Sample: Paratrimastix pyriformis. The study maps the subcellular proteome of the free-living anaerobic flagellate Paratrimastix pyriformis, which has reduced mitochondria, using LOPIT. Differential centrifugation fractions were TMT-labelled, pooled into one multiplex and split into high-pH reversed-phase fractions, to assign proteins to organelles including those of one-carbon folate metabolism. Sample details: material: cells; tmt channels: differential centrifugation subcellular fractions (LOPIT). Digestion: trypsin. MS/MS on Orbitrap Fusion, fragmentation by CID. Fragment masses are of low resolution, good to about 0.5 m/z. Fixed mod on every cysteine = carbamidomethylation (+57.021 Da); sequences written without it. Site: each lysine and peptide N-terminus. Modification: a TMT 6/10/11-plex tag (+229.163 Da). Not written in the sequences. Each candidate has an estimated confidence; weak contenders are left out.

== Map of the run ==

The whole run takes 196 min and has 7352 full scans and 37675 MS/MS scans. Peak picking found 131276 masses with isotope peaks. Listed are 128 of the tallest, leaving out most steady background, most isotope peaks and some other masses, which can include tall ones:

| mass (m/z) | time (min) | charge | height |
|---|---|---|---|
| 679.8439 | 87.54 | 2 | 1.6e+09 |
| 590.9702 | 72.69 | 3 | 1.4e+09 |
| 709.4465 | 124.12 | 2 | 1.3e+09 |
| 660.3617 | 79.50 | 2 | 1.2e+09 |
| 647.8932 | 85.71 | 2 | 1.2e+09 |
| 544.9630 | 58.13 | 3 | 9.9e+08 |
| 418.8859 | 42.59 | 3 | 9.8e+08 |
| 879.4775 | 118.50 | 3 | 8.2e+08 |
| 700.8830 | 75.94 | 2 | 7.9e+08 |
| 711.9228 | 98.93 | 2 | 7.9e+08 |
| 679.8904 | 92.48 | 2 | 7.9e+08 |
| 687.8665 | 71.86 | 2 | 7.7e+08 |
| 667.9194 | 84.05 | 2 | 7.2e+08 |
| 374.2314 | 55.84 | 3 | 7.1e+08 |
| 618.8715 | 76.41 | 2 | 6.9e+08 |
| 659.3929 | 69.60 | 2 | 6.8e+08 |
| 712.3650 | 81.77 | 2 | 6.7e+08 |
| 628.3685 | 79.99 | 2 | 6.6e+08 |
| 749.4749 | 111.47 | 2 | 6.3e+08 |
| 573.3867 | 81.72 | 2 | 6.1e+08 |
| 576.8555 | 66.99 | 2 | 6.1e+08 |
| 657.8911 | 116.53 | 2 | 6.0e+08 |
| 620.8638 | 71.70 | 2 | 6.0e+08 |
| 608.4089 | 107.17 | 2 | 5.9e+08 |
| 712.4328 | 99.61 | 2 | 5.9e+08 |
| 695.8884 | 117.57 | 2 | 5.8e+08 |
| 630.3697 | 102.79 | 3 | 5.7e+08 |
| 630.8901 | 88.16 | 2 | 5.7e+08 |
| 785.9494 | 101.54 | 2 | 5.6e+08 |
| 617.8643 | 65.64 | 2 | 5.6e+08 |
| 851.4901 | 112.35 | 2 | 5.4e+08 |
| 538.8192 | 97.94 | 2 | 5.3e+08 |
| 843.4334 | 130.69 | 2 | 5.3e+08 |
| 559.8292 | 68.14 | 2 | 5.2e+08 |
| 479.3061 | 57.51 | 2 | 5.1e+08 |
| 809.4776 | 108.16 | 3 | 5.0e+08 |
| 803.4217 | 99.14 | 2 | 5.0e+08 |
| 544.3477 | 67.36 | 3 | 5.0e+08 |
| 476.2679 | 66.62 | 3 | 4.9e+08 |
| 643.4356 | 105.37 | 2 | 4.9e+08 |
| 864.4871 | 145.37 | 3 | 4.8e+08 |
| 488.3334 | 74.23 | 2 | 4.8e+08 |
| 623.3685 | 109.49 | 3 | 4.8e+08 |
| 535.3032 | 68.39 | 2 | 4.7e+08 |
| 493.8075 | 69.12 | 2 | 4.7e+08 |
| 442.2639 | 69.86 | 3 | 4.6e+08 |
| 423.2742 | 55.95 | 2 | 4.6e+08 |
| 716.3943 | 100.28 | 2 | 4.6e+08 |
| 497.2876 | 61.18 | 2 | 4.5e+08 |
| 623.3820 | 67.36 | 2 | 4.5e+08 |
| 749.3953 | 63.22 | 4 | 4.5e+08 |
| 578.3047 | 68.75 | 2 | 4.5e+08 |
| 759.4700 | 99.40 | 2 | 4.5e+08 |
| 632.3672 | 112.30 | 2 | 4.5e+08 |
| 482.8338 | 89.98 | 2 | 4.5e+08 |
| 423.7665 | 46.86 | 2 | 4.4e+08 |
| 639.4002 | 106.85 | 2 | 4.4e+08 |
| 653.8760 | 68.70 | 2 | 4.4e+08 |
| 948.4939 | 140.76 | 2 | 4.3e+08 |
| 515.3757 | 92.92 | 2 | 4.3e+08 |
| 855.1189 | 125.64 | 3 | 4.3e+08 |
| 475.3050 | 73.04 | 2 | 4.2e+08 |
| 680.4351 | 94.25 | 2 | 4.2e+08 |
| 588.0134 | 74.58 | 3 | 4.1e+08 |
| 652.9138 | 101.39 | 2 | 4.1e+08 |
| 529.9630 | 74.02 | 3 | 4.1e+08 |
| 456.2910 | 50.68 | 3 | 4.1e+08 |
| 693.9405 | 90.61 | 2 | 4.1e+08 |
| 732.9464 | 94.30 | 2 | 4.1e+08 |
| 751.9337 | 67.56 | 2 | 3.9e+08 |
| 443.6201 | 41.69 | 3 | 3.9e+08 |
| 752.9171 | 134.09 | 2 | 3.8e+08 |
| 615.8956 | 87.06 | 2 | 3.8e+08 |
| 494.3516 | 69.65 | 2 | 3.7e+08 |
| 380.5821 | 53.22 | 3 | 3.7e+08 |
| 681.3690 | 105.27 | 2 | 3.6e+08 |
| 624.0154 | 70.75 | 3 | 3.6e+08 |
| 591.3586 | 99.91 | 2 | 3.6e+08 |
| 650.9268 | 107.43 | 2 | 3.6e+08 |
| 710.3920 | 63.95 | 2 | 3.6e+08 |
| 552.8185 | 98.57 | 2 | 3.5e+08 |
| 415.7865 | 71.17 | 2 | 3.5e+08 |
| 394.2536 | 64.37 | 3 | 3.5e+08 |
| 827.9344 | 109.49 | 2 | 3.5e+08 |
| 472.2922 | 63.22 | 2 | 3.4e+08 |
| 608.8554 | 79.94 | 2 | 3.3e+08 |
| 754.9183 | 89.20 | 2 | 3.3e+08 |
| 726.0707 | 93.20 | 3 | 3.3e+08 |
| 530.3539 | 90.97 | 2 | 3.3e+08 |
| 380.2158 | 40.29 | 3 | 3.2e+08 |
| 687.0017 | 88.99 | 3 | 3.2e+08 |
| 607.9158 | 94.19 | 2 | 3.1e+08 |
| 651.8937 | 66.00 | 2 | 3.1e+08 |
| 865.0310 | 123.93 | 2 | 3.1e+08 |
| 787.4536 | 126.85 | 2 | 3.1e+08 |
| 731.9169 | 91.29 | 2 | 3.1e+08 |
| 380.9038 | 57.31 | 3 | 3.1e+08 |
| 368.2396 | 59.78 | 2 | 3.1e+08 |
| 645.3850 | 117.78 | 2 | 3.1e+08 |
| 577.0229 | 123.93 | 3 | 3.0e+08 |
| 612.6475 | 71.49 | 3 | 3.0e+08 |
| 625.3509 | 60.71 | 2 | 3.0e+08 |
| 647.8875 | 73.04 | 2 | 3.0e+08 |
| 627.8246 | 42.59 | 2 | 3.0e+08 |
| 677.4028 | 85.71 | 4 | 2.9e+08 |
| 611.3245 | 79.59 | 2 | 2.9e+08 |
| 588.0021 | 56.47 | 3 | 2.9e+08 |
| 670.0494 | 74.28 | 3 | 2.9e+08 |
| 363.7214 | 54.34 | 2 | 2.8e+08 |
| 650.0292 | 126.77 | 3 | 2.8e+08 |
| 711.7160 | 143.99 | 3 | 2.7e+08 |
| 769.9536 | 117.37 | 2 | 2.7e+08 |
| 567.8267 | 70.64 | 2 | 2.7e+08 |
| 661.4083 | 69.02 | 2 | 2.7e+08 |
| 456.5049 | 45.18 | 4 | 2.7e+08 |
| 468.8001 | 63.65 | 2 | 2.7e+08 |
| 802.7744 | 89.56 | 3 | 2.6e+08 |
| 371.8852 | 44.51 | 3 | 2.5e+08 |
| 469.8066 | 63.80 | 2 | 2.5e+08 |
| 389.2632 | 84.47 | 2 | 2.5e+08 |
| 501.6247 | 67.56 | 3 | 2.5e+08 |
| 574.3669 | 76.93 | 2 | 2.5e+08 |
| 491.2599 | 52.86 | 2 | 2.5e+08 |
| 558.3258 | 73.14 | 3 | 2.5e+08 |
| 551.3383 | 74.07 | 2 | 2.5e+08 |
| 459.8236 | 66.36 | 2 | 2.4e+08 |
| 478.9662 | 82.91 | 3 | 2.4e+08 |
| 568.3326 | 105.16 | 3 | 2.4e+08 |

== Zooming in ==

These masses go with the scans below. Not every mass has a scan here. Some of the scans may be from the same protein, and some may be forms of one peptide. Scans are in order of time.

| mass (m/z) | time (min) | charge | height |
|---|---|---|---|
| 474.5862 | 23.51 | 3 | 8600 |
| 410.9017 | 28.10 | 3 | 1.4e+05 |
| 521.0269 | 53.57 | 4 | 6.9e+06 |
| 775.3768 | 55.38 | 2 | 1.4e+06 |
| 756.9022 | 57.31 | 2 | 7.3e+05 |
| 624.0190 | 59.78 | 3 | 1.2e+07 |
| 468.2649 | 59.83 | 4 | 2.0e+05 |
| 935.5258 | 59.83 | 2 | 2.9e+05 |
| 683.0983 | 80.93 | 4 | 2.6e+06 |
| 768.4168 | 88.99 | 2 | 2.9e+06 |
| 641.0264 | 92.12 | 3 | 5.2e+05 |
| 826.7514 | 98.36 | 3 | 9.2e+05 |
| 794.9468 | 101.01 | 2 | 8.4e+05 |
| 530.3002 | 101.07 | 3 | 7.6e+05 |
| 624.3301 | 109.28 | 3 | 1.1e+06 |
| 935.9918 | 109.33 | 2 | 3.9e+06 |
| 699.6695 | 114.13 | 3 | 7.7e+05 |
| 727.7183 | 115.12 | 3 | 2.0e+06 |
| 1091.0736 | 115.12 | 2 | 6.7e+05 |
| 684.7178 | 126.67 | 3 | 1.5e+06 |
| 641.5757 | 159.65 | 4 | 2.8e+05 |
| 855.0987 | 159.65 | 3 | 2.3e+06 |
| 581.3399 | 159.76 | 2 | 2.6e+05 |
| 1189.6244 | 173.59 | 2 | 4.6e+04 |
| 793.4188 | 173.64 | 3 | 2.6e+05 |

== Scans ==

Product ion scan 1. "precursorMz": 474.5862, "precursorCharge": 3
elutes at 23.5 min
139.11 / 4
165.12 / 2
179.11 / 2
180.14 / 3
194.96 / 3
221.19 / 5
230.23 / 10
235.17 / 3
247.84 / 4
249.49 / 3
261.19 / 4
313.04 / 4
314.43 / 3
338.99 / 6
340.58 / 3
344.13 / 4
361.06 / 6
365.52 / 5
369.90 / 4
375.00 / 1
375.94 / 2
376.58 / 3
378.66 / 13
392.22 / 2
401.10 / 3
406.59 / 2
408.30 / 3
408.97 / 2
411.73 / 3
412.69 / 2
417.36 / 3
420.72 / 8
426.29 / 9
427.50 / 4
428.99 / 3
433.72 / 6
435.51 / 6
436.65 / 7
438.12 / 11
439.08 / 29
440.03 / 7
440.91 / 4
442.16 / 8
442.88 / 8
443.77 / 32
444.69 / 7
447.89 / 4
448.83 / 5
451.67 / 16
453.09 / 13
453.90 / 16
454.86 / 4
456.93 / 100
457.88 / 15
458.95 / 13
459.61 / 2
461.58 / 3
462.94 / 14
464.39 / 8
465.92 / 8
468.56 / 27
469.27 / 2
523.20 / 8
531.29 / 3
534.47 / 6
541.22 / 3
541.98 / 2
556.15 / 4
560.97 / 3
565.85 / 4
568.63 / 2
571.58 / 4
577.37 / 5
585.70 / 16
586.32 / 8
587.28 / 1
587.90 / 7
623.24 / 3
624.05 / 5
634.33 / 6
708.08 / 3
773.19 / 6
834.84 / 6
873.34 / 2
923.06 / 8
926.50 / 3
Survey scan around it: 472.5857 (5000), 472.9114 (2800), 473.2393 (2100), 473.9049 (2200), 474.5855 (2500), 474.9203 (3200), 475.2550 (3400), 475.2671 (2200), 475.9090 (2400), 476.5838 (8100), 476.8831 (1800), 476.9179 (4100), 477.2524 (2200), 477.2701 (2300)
What each peak is: none
Rank 1: unidentified

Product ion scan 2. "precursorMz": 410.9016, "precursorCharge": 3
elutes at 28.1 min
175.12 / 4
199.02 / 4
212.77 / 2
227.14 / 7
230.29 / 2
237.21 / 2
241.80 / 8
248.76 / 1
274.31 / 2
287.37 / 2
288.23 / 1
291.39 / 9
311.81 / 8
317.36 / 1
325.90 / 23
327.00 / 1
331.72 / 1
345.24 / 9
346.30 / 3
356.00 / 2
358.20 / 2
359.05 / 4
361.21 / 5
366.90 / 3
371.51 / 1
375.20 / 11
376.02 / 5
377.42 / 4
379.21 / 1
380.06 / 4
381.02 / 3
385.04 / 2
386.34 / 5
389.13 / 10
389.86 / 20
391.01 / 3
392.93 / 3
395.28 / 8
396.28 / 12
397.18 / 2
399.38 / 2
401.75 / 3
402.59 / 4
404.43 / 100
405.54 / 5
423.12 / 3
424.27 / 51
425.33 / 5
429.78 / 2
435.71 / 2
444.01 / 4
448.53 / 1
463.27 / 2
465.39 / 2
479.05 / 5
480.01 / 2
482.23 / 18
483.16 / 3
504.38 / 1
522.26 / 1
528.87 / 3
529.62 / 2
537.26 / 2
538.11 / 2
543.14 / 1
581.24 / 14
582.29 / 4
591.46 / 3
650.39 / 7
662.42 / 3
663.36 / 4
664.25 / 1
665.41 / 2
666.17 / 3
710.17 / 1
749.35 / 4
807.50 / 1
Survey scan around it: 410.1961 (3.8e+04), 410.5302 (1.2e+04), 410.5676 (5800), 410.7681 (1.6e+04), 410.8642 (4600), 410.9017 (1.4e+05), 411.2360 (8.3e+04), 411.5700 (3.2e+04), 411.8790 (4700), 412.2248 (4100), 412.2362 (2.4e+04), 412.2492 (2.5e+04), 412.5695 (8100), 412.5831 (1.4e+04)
What each peak is: 404.43 is y7 2+, 424.27 is b2, 325.90 is b4 2+, 482.23 is y4, 581.24 is y5, 396.28 is a2, 375.20 is b5 2+, 345.24 is y3, 291.39 is y5 2+, 241.80 is y4 2+, 650.39 is b4, 425.33 is b2 13C, 175.12 is y1, 749.35 is b5, 582.29 is y5 13C, 483.16 is y4 13C, 528.87 is b8 2+, 274.31 is y2, 807.50 is y7
Rank 1: GHPEVHAVR
Reliability: 99%

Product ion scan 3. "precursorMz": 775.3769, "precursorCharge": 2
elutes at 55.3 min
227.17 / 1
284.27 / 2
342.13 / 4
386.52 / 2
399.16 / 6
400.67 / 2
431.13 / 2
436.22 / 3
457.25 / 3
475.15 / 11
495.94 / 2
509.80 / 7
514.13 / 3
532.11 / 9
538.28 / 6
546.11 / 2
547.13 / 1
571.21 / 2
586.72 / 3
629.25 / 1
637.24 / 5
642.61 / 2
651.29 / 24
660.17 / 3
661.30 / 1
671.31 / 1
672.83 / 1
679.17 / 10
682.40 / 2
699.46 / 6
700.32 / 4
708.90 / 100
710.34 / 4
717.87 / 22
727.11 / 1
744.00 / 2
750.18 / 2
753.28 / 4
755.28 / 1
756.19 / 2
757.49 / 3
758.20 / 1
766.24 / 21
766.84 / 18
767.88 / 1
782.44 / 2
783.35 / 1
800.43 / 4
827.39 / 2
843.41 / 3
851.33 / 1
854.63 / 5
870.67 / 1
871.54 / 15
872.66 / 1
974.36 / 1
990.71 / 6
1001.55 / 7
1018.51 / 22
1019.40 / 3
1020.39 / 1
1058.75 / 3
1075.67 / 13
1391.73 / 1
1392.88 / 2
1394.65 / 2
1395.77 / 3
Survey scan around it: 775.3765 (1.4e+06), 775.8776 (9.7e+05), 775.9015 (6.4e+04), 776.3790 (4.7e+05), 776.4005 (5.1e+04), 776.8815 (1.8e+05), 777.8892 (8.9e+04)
What each peak is: 708.90 is b11 2+, 651.29 is b10 2+, 1018.51 is b7, 766.24 is prec-H2O 2+, 871.54 is b6, 1075.67 is b8, 475.15 is y4, 679.17 is y6, 532.11 is y5, 1001.55 is b7-NH3, 699.46 is b4, 854.63 is b6-NH3, 800.43 is b5, 457.25 is b2, 1019.40 is b7 13C, 514.13 is y5-H2O, 843.41 is a6, 750.18 is y7, 872.66 is b6 13C
Rank 1: RANQTAFGPEDD
Reliability: 99%

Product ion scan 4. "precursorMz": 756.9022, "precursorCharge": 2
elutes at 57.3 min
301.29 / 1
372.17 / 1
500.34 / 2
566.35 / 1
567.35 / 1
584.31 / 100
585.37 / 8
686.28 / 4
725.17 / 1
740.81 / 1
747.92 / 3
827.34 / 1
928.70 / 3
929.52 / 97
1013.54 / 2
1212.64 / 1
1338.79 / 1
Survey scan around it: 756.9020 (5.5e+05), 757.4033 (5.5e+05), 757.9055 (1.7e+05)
What each peak is: 584.31 is y6, 929.52 is b8, 585.37 is y6 13C, 686.28 is b5, 747.92 is prec-H2O 2+, 500.34 is b3, 301.29 is b1, 566.35 is y6-H2O, 1338.79 is b13
Rank 1: AAQGEGADPGALAR
Reliability: 90%

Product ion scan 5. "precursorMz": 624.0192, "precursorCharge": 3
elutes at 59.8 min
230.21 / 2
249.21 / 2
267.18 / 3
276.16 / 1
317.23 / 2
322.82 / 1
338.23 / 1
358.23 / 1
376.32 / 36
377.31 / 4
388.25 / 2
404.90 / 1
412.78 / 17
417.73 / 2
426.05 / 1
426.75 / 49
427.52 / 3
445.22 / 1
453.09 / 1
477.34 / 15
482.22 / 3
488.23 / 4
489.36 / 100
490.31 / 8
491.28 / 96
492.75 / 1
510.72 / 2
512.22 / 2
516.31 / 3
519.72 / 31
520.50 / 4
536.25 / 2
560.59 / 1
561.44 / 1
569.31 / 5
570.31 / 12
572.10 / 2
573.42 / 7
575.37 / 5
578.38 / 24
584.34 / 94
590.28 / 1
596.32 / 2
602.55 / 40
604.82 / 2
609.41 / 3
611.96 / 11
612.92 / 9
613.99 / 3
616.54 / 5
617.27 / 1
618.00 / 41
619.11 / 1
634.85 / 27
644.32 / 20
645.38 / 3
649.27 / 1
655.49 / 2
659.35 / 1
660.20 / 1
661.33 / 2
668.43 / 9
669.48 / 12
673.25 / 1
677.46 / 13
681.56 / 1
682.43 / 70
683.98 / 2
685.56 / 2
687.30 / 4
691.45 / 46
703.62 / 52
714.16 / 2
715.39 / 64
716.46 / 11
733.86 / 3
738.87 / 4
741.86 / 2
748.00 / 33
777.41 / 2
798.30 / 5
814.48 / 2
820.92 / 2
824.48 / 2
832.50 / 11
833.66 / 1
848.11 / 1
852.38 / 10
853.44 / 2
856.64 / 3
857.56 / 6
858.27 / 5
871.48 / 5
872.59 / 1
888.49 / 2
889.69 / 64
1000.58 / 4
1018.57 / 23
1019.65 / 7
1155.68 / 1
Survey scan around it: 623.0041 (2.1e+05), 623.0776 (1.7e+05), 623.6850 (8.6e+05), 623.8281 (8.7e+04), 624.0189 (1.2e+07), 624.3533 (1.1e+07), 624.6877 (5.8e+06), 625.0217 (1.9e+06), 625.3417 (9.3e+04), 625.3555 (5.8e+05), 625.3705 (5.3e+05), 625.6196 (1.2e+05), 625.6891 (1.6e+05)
What each peak is: 489.36 is y2, 491.28 is b9 2+, 584.34 is b11 2+, 682.43 is b13-H2O 2+, 889.69 is y6, 715.39 is b7, 703.62 is y4, 426.75 is b8 2+, 691.45 is b13 2+, 618.00 is prec-H2O 3+, 602.55 is y3, 376.32 is y1, 748.00 is b14 2+, 519.72 is b10 2+, 634.85 is b12 2+, 578.38 is y8 2+, 1018.57 is y7, 644.32 is b6, 716.46 is b7 13C, 832.50 is y5, 852.38 is b8, 490.31 is y2 13C, 573.42 is b5, 1019.65 is y7 13C, 575.37 is b11-H2O 2+, 871.48 is y6-H2O, 569.31 is y8-H2O 2+, 738.87 is b14-H2O 2+, 1000.58 is y7-H2O, 377.31 is y1 13C, 645.38 is b6 13C, 516.31 is b4, 482.22 is b9-H2O 2+, 853.44 is b8 13C, 510.72 is b10-H2O 2+, 417.73 is b8-H2O 2+, 833.66 is y5 13C, 872.59 is y6-H2O 13C
Rank 1: SAGAGAAHEGETIIK
Reliability: 99%

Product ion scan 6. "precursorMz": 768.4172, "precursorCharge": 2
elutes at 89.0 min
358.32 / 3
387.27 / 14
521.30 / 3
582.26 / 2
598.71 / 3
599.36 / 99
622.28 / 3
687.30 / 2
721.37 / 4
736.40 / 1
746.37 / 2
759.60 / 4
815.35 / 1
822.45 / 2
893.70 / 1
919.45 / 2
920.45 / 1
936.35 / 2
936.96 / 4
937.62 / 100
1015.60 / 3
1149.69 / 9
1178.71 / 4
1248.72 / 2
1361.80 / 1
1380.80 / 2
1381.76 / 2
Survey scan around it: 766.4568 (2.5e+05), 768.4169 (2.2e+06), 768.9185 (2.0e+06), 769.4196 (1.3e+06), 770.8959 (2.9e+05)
What each peak is: 937.62 is b6, 599.36 is y5, 387.27 is y3, 1149.69 is b8, 1178.71 is y10, 721.37 is b4, 759.60 is prec-H2O 2+, 358.32 is b1, 622.28 is b3, 521.30 is b2, 1015.60 is y9, 919.45 is b6-H2O, 822.45 is b5, 1248.72 is b9, 1361.80 is b10
Rank 1: QYTVTDPDVLR
Reliability: 99%

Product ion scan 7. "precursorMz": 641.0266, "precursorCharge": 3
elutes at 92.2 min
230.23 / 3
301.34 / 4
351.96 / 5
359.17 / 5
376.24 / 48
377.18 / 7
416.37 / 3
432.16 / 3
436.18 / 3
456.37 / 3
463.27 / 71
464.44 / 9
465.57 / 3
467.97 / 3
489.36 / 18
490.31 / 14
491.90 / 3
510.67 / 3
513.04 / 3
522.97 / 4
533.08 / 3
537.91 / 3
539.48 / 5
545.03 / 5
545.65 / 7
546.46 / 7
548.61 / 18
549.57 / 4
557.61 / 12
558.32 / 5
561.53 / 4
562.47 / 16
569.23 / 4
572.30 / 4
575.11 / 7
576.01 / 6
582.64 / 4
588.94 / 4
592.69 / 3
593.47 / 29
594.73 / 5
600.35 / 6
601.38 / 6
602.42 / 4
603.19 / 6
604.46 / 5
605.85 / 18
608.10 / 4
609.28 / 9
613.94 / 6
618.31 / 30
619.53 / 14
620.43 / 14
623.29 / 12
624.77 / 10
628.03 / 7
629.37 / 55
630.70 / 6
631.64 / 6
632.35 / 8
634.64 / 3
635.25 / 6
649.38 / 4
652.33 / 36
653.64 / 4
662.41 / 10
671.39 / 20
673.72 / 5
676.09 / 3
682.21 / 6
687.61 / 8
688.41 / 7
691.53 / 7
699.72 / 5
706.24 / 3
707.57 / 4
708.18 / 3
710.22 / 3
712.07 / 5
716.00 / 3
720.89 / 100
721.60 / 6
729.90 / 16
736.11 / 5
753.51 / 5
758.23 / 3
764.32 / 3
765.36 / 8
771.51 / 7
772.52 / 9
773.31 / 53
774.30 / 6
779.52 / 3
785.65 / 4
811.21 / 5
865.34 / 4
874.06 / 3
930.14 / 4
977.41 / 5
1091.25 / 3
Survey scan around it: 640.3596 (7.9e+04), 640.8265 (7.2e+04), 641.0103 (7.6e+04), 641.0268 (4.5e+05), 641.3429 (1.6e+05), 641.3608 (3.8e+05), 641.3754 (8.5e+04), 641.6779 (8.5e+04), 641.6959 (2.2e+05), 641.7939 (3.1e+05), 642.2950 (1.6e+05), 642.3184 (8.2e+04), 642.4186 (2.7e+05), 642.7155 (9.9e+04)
What each peak is: none
Rank 1: no confident match

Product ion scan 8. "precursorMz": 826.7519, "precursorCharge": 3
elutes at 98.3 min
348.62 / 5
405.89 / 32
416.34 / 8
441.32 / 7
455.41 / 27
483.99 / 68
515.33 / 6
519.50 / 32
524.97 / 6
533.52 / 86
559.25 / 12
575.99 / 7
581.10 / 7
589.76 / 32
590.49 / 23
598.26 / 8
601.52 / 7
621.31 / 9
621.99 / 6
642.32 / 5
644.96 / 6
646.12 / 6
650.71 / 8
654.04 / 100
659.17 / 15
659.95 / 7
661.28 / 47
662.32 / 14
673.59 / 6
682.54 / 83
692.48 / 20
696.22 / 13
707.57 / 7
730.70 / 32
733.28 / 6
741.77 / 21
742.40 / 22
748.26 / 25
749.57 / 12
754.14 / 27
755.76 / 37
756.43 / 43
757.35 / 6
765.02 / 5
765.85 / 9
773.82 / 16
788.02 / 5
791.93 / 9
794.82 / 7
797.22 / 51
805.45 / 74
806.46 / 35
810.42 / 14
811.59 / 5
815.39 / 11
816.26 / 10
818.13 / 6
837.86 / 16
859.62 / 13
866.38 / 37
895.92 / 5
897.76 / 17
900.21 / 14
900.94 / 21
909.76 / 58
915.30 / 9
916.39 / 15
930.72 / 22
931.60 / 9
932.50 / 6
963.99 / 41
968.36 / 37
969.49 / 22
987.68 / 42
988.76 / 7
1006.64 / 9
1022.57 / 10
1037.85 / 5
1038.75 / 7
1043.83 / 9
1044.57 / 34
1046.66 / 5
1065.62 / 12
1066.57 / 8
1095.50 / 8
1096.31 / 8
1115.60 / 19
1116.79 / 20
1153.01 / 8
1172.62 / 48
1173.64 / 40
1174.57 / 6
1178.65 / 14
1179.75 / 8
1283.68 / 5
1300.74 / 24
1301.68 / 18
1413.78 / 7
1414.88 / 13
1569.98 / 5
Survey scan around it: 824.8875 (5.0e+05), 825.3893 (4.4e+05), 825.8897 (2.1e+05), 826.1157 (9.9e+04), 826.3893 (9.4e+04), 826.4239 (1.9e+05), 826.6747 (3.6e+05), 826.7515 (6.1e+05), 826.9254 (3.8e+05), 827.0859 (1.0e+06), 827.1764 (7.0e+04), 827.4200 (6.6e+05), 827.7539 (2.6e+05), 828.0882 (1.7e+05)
What each peak is: 654.04 is b10 2+, 533.52 is b8 2+, 682.54 is b11 2+, 805.45 is y7, 483.99 is b7 2+, 909.76 is b15 2+, 1172.62 is y10, 661.28 is y5, 1173.64 is y10 13C, 755.76 is b12 2+, 866.38 is b14 2+, 968.36 is y8, 806.46 is y7 13C, 589.76 is b9 2+, 405.89 is b5 2+, 455.41 is b6 2+, 748.26 is y6, 1300.74 is y11, 969.49 is y8 13C, 1115.60 is y9, 1301.68 is y11 13C, 837.86 is b13 2+, 810.42 is b5, 1178.65 is b9, 662.32 is y5 13C, 696.22 is b4, 559.25 is b3, 1065.62 is b8, 1153.01 is b19 2+, 1179.75 is b9 13C, 1095.50 is b18 2+, 1066.57 is b8 13C, 650.71 is y11 2+, 707.57 is y12 2+, 1413.78 is y12, 644.96 is b10-H2O 2+, 1569.98 is y14, 348.62 is b4 2+, 811.59 is b5 13C
Rank 1: AEEHNVGVLQGFYGSPQFNR
Reliability: 99%

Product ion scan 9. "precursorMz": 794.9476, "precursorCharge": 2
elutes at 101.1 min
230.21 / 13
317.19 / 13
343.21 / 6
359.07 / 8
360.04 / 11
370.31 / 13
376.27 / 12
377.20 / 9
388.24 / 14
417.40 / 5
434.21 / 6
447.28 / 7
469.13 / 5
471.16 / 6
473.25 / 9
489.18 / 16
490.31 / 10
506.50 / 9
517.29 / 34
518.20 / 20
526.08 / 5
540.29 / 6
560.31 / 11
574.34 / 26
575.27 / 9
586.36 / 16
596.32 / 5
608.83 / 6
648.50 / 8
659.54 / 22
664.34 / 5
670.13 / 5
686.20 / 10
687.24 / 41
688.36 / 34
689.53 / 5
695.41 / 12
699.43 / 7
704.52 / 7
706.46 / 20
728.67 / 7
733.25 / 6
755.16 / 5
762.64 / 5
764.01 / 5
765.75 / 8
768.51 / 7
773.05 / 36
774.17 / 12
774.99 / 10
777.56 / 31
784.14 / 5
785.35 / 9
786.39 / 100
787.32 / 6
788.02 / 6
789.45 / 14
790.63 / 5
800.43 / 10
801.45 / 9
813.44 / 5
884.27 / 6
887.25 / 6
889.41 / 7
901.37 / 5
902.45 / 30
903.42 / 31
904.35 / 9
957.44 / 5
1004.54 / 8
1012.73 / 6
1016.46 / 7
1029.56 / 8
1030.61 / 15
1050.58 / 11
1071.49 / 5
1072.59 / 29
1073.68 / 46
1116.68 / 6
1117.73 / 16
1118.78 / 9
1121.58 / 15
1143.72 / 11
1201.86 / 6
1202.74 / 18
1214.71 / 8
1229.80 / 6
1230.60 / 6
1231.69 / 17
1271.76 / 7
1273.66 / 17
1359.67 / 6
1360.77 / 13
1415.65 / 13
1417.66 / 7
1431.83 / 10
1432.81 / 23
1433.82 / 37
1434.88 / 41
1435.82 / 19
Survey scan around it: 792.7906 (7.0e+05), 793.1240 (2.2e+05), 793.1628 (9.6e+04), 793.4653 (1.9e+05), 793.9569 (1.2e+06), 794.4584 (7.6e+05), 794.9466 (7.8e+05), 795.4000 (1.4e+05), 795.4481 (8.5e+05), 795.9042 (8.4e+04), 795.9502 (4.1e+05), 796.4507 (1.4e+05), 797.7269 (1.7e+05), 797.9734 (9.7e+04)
What each peak is: 786.39 is prec-H2O 2+, 687.24 is b5, 517.29 is b3, 688.36 is y6, 902.45 is y8, 1072.59 is y10, 574.34 is b4, 489.18 is a3, 388.24 is b2, 789.45 is y7, 370.31 is b2-H2O, 317.19 is b1, 560.31 is y5, 800.43 is b6, 575.27 is b4 13C, 1029.56 is b8, 447.28 is y4, 689.53 is y6 13C, 790.63 is y7 13C, 901.37 is b7
Rank 1: SAEGILTQLQSGR
Reliability: 98%

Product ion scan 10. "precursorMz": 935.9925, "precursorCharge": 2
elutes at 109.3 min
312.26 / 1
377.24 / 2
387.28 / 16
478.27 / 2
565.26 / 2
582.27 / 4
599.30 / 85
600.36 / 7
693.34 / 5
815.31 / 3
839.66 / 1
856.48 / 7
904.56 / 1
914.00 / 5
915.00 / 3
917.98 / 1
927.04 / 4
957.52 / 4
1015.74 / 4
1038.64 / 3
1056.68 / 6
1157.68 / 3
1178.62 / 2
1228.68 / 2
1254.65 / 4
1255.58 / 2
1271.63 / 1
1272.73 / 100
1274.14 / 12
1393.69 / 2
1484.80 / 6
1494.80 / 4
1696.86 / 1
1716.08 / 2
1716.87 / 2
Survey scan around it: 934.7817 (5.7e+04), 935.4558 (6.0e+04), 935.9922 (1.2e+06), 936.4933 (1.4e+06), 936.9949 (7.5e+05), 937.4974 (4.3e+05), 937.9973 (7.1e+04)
Relative to scan 6, this peptide measures about 335.15 Da heavier. The peaks in common include that scan's y3, y5, y9 and y10. Moved by the same mass: scan 6's b1 to 693.34 (b4 here), b2 to 856.48 (b5 here), b3 to 957.52 (b6 here), b4 to 1056.68 (b7 here), b5 to 1157.68 (b8 here).
What each peak is: 1272.73 is b9, 599.30 is y5, 387.28 is y3, 600.36 is y5 13C, 856.48 is b5, 1484.80 is b11, 1056.68 is b7, 693.34 is b4, 927.04 is prec-H2O 2+, 957.52 is b6, 1494.80 is y13, 1254.65 is b9-H2O, 1015.74 is y9, 582.27 is y5-NH3, 1157.68 is b8, 1038.64 is b7-H2O, 815.31 is y7, 478.27 is b2, 1178.62 is y10, 377.24 is b1, 1393.69 is y12, 565.26 is b3, 1696.86 is b13
Rank 1: FTSQYTVTDPDVLR
Reliability: 99%

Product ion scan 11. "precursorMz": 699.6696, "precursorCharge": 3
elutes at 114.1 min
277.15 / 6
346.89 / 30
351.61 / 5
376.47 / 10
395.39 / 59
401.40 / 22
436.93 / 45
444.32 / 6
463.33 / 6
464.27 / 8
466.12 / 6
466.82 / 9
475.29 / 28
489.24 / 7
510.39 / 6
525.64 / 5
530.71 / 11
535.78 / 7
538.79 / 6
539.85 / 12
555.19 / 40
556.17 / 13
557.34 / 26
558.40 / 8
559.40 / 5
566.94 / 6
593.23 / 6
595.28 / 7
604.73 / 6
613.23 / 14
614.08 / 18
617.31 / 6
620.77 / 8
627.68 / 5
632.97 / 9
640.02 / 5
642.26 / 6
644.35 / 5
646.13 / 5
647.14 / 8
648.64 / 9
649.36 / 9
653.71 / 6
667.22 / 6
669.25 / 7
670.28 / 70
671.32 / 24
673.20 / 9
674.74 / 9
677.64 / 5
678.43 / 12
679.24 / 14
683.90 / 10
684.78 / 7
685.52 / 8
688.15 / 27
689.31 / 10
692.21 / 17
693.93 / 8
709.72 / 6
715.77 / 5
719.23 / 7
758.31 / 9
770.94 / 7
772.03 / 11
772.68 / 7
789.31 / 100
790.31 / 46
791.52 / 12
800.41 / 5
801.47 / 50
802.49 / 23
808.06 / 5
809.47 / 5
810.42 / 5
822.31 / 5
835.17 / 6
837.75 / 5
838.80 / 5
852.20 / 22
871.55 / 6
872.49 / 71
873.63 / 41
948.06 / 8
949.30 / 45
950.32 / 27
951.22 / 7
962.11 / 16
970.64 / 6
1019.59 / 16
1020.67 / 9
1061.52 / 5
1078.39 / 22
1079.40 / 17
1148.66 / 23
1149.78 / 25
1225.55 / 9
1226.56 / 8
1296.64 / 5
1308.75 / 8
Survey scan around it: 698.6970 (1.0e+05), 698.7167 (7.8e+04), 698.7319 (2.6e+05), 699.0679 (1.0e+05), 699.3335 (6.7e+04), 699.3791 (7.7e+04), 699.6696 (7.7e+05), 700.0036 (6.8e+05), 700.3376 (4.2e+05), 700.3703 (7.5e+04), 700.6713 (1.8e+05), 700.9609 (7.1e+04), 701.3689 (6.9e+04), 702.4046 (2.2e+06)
What each peak is: 789.31 is y6, 872.49 is b6, 670.28 is b4, 395.39 is y6 2+ or y3, 801.47 is b5, 790.31 is y6 13C, 436.93 is b6 2+, 949.30 is y7, 873.63 is b6 13C, 555.19 is y4, 346.89 is y5 2+, 475.29 is y7 2+, 950.32 is y7 13C, 557.34 is b3, 671.32 is b4 13C, 802.49 is b5 13C, 1148.66 is b8, 401.40 is b5 2+, 1078.39 is y8, 852.20 is b12 2+, 692.21 is y5, 1079.40 is y8 13C, 962.11 is b14 2+, 1019.59 is b7, 613.23 is y9 2+, 556.17 is y4 13C, 539.85 is y8 2+, 530.71 is y8-H2O 2+, 772.03 is b11 2+, 648.64 is y10 2+, 1225.55 is y9, 1020.67 is b7 13C, 693.93 is prec-H2O 3+, 1226.56 is y9 13C, 1308.75 is b9, 558.40 is b3 13C, 770.94 is y12 2+, 510.39 is b7 2+, 444.32 is b2, 1296.64 is y10
Rank 1: DVILMAFECPHCGYR
Reliability: 99%

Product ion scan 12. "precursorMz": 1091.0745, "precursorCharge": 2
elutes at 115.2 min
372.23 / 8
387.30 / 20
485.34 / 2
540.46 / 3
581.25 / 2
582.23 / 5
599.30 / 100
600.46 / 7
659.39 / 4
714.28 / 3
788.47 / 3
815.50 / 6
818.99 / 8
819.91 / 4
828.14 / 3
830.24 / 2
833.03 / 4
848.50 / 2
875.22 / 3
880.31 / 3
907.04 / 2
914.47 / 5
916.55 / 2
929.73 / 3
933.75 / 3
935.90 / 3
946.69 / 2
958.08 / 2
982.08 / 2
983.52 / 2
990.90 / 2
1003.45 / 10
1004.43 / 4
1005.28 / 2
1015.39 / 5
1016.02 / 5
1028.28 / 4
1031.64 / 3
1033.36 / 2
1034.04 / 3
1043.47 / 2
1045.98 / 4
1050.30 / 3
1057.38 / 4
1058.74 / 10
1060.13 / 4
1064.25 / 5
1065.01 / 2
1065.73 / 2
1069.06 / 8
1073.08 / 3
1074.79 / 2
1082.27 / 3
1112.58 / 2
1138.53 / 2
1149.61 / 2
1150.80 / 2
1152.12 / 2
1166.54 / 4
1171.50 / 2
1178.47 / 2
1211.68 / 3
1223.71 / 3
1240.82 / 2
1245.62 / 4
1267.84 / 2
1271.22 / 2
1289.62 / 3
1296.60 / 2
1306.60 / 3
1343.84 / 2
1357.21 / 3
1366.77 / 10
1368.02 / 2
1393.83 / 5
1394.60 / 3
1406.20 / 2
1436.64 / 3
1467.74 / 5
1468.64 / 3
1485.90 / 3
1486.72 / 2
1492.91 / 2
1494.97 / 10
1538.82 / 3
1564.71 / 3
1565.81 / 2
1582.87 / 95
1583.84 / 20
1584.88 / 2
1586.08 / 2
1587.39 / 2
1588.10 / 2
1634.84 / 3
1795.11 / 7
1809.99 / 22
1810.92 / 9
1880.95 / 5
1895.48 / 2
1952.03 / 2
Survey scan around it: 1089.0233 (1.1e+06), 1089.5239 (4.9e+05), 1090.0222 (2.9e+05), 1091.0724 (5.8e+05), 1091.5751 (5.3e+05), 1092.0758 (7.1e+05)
Relative to scan 10, this peptide measures about 310.16 Da heavier. Recurring here: scan 10's y3, y5, y7, y12 and y13. Moved by the same mass: that scan's b2 to 788.47 (b6 here), b4 to 1003.45 (b8 here), b5 to 1166.54 (b9 here), b6 to 1267.84 (b10 here), b7 to 1366.77 (b11 here).
What each peak is: 599.30 is y5, 1582.87 is b13, 1809.99 is y16, 1583.84 is b13 13C, 387.30 is y3, 1494.97 is y13, 1003.45 is b8, 1366.77 is b11, 1810.92 is y16 13C, 372.23 is b2, 600.46 is y5 13C, 815.50 is y7, 1880.95 is y17, 914.47 is y8, 1467.74 is b12, 1393.83 is y12, 1166.54 is b9, 1004.43 is b8 13C, 659.39 is a5, 714.28 is y6, 1564.71 is b13-H2O, 1289.62 is y11-NH3, 1306.60 is y11, 788.47 is b6, 540.46 is b4, 1468.64 is b12 13C, 1082.27 is prec-H2O 2+, 485.34 is y4-NH3, 1267.84 is b10
Rank 1: AAPAFTSQYTVTDPDVLR
Reliability: 99%

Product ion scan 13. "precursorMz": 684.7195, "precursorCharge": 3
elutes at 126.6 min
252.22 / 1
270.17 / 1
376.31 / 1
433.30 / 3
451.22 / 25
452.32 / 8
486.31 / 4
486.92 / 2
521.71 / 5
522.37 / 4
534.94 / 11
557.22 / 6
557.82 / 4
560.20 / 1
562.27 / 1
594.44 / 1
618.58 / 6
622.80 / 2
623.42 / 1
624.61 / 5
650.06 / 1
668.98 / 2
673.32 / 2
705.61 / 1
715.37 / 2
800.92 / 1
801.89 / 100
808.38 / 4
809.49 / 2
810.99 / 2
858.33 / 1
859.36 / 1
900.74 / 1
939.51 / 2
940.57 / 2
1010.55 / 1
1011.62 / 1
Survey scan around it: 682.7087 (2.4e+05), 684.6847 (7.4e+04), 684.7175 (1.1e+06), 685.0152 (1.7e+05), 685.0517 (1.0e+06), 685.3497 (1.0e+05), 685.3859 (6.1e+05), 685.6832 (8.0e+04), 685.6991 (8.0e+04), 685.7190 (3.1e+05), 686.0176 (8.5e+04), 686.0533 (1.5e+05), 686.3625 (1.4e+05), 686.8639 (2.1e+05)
What each peak is: 801.89 is b12 2+, 451.22 is y4, 534.94 is b12 3+, 452.32 is y4 13C, 557.22 is b10 2+, 521.71 is b9 2+, 486.31 is b8 2+, 808.38 is y5, 433.30 is y4-H2O, 809.49 is y5 13C, 622.80 is b11 2+
Rank 1: GMLGAAQLAAMKPTAY
Reliability: 90%

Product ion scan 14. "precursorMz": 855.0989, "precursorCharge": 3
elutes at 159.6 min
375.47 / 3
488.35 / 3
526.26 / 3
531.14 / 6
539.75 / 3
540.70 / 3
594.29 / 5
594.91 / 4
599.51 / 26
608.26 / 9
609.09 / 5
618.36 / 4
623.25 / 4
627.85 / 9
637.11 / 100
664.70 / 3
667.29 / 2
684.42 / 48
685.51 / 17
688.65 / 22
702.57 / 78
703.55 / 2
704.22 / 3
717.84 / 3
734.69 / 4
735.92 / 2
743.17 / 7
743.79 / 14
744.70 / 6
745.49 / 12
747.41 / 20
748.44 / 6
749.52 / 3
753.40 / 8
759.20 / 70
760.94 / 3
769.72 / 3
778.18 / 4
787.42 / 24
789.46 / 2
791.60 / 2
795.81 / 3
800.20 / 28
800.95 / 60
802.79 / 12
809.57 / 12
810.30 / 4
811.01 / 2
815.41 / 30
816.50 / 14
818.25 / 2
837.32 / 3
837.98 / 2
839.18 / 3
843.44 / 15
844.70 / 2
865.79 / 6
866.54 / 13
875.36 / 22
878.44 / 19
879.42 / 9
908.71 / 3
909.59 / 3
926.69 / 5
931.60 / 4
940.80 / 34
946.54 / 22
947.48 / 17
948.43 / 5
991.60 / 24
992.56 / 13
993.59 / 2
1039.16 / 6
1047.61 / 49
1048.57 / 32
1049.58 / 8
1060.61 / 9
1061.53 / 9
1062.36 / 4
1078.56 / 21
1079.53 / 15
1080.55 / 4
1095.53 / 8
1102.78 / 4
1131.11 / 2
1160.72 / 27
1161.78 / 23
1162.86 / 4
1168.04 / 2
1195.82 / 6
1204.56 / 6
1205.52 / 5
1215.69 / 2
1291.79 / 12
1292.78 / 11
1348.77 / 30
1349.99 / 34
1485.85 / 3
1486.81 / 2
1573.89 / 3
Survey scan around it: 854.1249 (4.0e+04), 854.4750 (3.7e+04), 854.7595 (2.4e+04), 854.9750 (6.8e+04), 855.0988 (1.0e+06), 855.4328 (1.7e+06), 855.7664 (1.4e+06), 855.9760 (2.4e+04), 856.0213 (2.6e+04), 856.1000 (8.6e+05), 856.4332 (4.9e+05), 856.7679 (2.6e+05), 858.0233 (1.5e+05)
What each peak is: 637.11 is b10 2+, 702.57 is b11 2+, 759.20 is b12 2+, 1047.61 is y9, 684.42 is y6, 940.80 is b15 2+, 1048.57 is y9 13C, 815.41 is y7, 1348.77 is y12, 1160.72 is y10, 991.60 is b7, 1161.78 is y10 13C, 875.36 is b14 2+, 946.54 is y8, 1078.56 is b8, 747.41 is b5, 878.44 is b6, 685.51 is y6 13C, 947.48 is y8 13C, 843.44 is y15 2+, 1079.53 is b8 13C, 743.79 is y13 2+, 816.50 is y7 13C, 992.56 is b7 13C, 809.57 is b13 2+, 1291.79 is y11, 1292.78 is y11 13C, 1061.53 is b8-NH3, 1060.61 is b8-H2O, 627.85 is b10-H2O 2+, 608.26 is b9 2+, 879.42 is b6 13C, 748.44 is b5 13C, 1062.36 is b8-NH3 13C, 618.36 is b4, 1485.85 is y13, 488.35 is y4, 1486.81 is y13 13C, 1215.69 is b9
Rank 1: MGLSEMISHGMLTMMPVLAER
Reliability: 99%

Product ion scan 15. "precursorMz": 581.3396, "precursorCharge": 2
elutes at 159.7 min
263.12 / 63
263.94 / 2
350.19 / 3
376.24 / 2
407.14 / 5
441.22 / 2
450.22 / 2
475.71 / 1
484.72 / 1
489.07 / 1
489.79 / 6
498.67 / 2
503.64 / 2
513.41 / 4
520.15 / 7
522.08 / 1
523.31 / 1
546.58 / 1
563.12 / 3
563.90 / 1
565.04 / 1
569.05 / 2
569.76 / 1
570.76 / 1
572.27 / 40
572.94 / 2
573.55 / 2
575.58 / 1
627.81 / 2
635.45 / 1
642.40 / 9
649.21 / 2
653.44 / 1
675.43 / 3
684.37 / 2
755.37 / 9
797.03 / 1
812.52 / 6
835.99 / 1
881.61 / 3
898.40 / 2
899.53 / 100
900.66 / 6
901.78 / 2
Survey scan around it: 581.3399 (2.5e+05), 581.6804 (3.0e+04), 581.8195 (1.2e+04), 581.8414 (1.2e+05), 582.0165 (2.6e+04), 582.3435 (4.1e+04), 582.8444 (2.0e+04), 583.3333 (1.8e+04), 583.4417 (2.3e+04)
What each peak is: 899.53 is b7, 263.12 is y2, 572.27 is prec-H2O 2+, 755.37 is b5, 642.40 is b4, 520.15 is y5, 900.66 is b7 13C, 812.52 is b6, 407.14 is y4, 513.41 is b3, 350.19 is y3, 881.61 is b7-H2O, 649.21 is y6
Rank 1: GLLELGSPF
Reliability: 99%

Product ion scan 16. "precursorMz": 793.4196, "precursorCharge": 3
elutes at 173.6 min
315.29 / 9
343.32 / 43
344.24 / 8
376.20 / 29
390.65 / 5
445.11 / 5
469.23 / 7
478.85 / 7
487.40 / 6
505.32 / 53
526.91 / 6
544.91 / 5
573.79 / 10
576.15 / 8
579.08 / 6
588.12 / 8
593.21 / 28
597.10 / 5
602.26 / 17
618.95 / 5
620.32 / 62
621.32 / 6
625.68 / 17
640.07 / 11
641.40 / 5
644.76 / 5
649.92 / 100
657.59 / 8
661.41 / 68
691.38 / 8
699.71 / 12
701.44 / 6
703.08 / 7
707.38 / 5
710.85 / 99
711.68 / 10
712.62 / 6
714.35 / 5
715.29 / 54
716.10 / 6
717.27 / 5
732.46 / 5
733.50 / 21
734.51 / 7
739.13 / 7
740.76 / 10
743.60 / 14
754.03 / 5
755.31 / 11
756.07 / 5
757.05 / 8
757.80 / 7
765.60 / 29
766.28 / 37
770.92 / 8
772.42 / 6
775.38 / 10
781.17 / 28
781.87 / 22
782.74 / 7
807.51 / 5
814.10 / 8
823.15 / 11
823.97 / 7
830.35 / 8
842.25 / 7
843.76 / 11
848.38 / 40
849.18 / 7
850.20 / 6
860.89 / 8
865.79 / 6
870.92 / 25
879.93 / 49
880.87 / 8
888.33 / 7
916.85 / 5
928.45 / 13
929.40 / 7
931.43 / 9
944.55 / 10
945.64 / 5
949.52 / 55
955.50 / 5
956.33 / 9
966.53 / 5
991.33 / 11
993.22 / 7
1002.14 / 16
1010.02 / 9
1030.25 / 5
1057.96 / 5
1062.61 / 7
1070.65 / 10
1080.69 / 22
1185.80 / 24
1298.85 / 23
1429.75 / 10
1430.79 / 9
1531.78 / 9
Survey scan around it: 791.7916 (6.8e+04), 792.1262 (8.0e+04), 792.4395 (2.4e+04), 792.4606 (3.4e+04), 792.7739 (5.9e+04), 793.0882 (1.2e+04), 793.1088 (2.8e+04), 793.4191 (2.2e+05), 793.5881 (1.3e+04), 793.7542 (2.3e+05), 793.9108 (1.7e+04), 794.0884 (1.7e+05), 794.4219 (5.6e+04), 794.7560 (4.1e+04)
What each peak is: 649.92 is b10 2+, 620.32 is y3, 949.52 is y6, 715.29 is b11 2+, 505.32 is y2, 879.93 is b14 2+, 343.32 is b1, 848.38 is y5, 766.28 is b12 2+, 376.20 is y1, 593.21 is b9 2+, 1185.80 is b9, 1298.85 is b10, 1080.69 is y7, 733.50 is y4, 1002.14 is b16 2+, 928.45 is b15-H2O 2+, 755.31 is b5, 1070.65 is b8, 1429.75 is b11, 931.43 is y6-H2O, 315.29 is a1, 1430.79 is b11 13C, 757.05 is b12-H2O 2+, 734.51 is y4 13C, 1062.61 is y7-H2O, 487.40 is y2-H2O, 621.32 is y3 13C, 955.50 is b7
Rank 1: IPSLDSLDDLMTDLDEK
Reliability: 99%

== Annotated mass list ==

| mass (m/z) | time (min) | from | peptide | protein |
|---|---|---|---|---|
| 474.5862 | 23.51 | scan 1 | unassigned | - |
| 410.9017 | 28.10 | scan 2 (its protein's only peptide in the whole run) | GHPEVHAVR | Uncharacterized protein (A0ABQ8UFW0) (rests on one peptide) |
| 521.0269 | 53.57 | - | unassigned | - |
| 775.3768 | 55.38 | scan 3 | RANQTAFGPEDD | Interferon-related developmental regulator N-terminal domain-containing protein (A0ABQ8UL64) |
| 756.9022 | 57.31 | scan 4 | AAQGEGADPGALAR | DNA replication licensing factor MCM2 (A0ABQ8UVI4) |
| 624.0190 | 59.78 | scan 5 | SAGAGAAHEGETIIK | ERBB-3 BINDING PROTEIN 1 (A0ABQ8UAZ9) |
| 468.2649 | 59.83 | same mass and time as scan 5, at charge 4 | SAGAGAAHEGETIIK | ERBB-3 BINDING PROTEIN 1 (A0ABQ8UAZ9) |
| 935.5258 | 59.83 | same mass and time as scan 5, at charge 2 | SAGAGAAHEGETIIK | ERBB-3 BINDING PROTEIN 1 (A0ABQ8UAZ9) |
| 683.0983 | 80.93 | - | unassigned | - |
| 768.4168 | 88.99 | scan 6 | QYTVTDPDVLR | ERBB-3 BINDING PROTEIN 1 (A0ABQ8UAZ9) |
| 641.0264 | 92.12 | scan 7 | unassigned | - |
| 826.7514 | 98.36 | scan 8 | AEEHNVGVLQGFYGSPQFNR | DNA replication licensing factor MCM2 (A0ABQ8UVI4) |
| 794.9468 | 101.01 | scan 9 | SAEGILTQLQSGR | DNA replication licensing factor MCM2 (A0ABQ8UVI4) |
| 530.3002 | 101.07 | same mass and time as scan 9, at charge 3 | SAEGILTQLQSGR | DNA replication licensing factor MCM2 (A0ABQ8UVI4) |
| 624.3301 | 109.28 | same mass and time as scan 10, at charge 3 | FTSQYTVTDPDVLR | ERBB-3 BINDING PROTEIN 1 (A0ABQ8UAZ9) |
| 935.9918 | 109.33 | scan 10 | FTSQYTVTDPDVLR | ERBB-3 BINDING PROTEIN 1 (A0ABQ8UAZ9) |
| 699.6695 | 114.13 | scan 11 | DVILMAFECPHCGYR | Zinc finger protein ZPR1 (A0ABQ8UQF1) |
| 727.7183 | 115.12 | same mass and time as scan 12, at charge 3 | AAPAFTSQYTVTDPDVLR | ERBB-3 BINDING PROTEIN 1 (A0ABQ8UAZ9) |
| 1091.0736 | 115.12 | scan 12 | AAPAFTSQYTVTDPDVLR | ERBB-3 BINDING PROTEIN 1 (A0ABQ8UAZ9) |
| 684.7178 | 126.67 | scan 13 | GMLGAAQLAAMKPTAY | Glyoxylate reductase (A0ABQ8UBM3) |
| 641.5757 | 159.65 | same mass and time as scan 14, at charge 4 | MGLSEMISHGMLTMMPVLAER | ERBB-3 BINDING PROTEIN 1 (A0ABQ8UAZ9) |
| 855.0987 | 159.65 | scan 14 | MGLSEMISHGMLTMMPVLAER | ERBB-3 BINDING PROTEIN 1 (A0ABQ8UAZ9) |
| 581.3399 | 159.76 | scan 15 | GLLELGSPF | Zinc finger protein ZPR1 (A0ABQ8UQF1) |
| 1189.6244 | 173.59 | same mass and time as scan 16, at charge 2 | IPSLDSLDDLMTDLDEK | Interferon-related developmental regulator N-terminal domain-containing protein (A0ABQ8UL64) |
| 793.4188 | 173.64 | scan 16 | IPSLDSLDDLMTDLDEK | Interferon-related developmental regulator N-terminal domain-containing protein (A0ABQ8UL64) |

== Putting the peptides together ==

- Scans 3 and 16: 2 peptides of Interferon-related developmental regulator N-terminal domain-containing protein (PAPYR_4006, A0ABQ8UL64). These scans cover residues 49-65 and 435-446 of its 446 residues.
- Scans 4, 8 and 9: 3 peptides of DNA replication licensing factor MCM2 (PAPYR_1114, A0ABQ8UVI4). These scans cover residues 791-804, 1542-1554 and 1790-1809 of its 1830 residues.
- Scans 5, 6, 10, 12 and 14: 5 peptides of ERBB-3 BINDING PROTEIN 1 (PAPYR_8289, A0ABQ8UAZ9). These scans cover residues 142-156, 367-387 and 415-432 of its 466 residues.
- Scans 11 and 15: 2 peptides of Zinc finger protein ZPR1 (PAPYR_5223, A0ABQ8UQF1). These scans cover residues 84-98 and 196-204 of its 555 residues.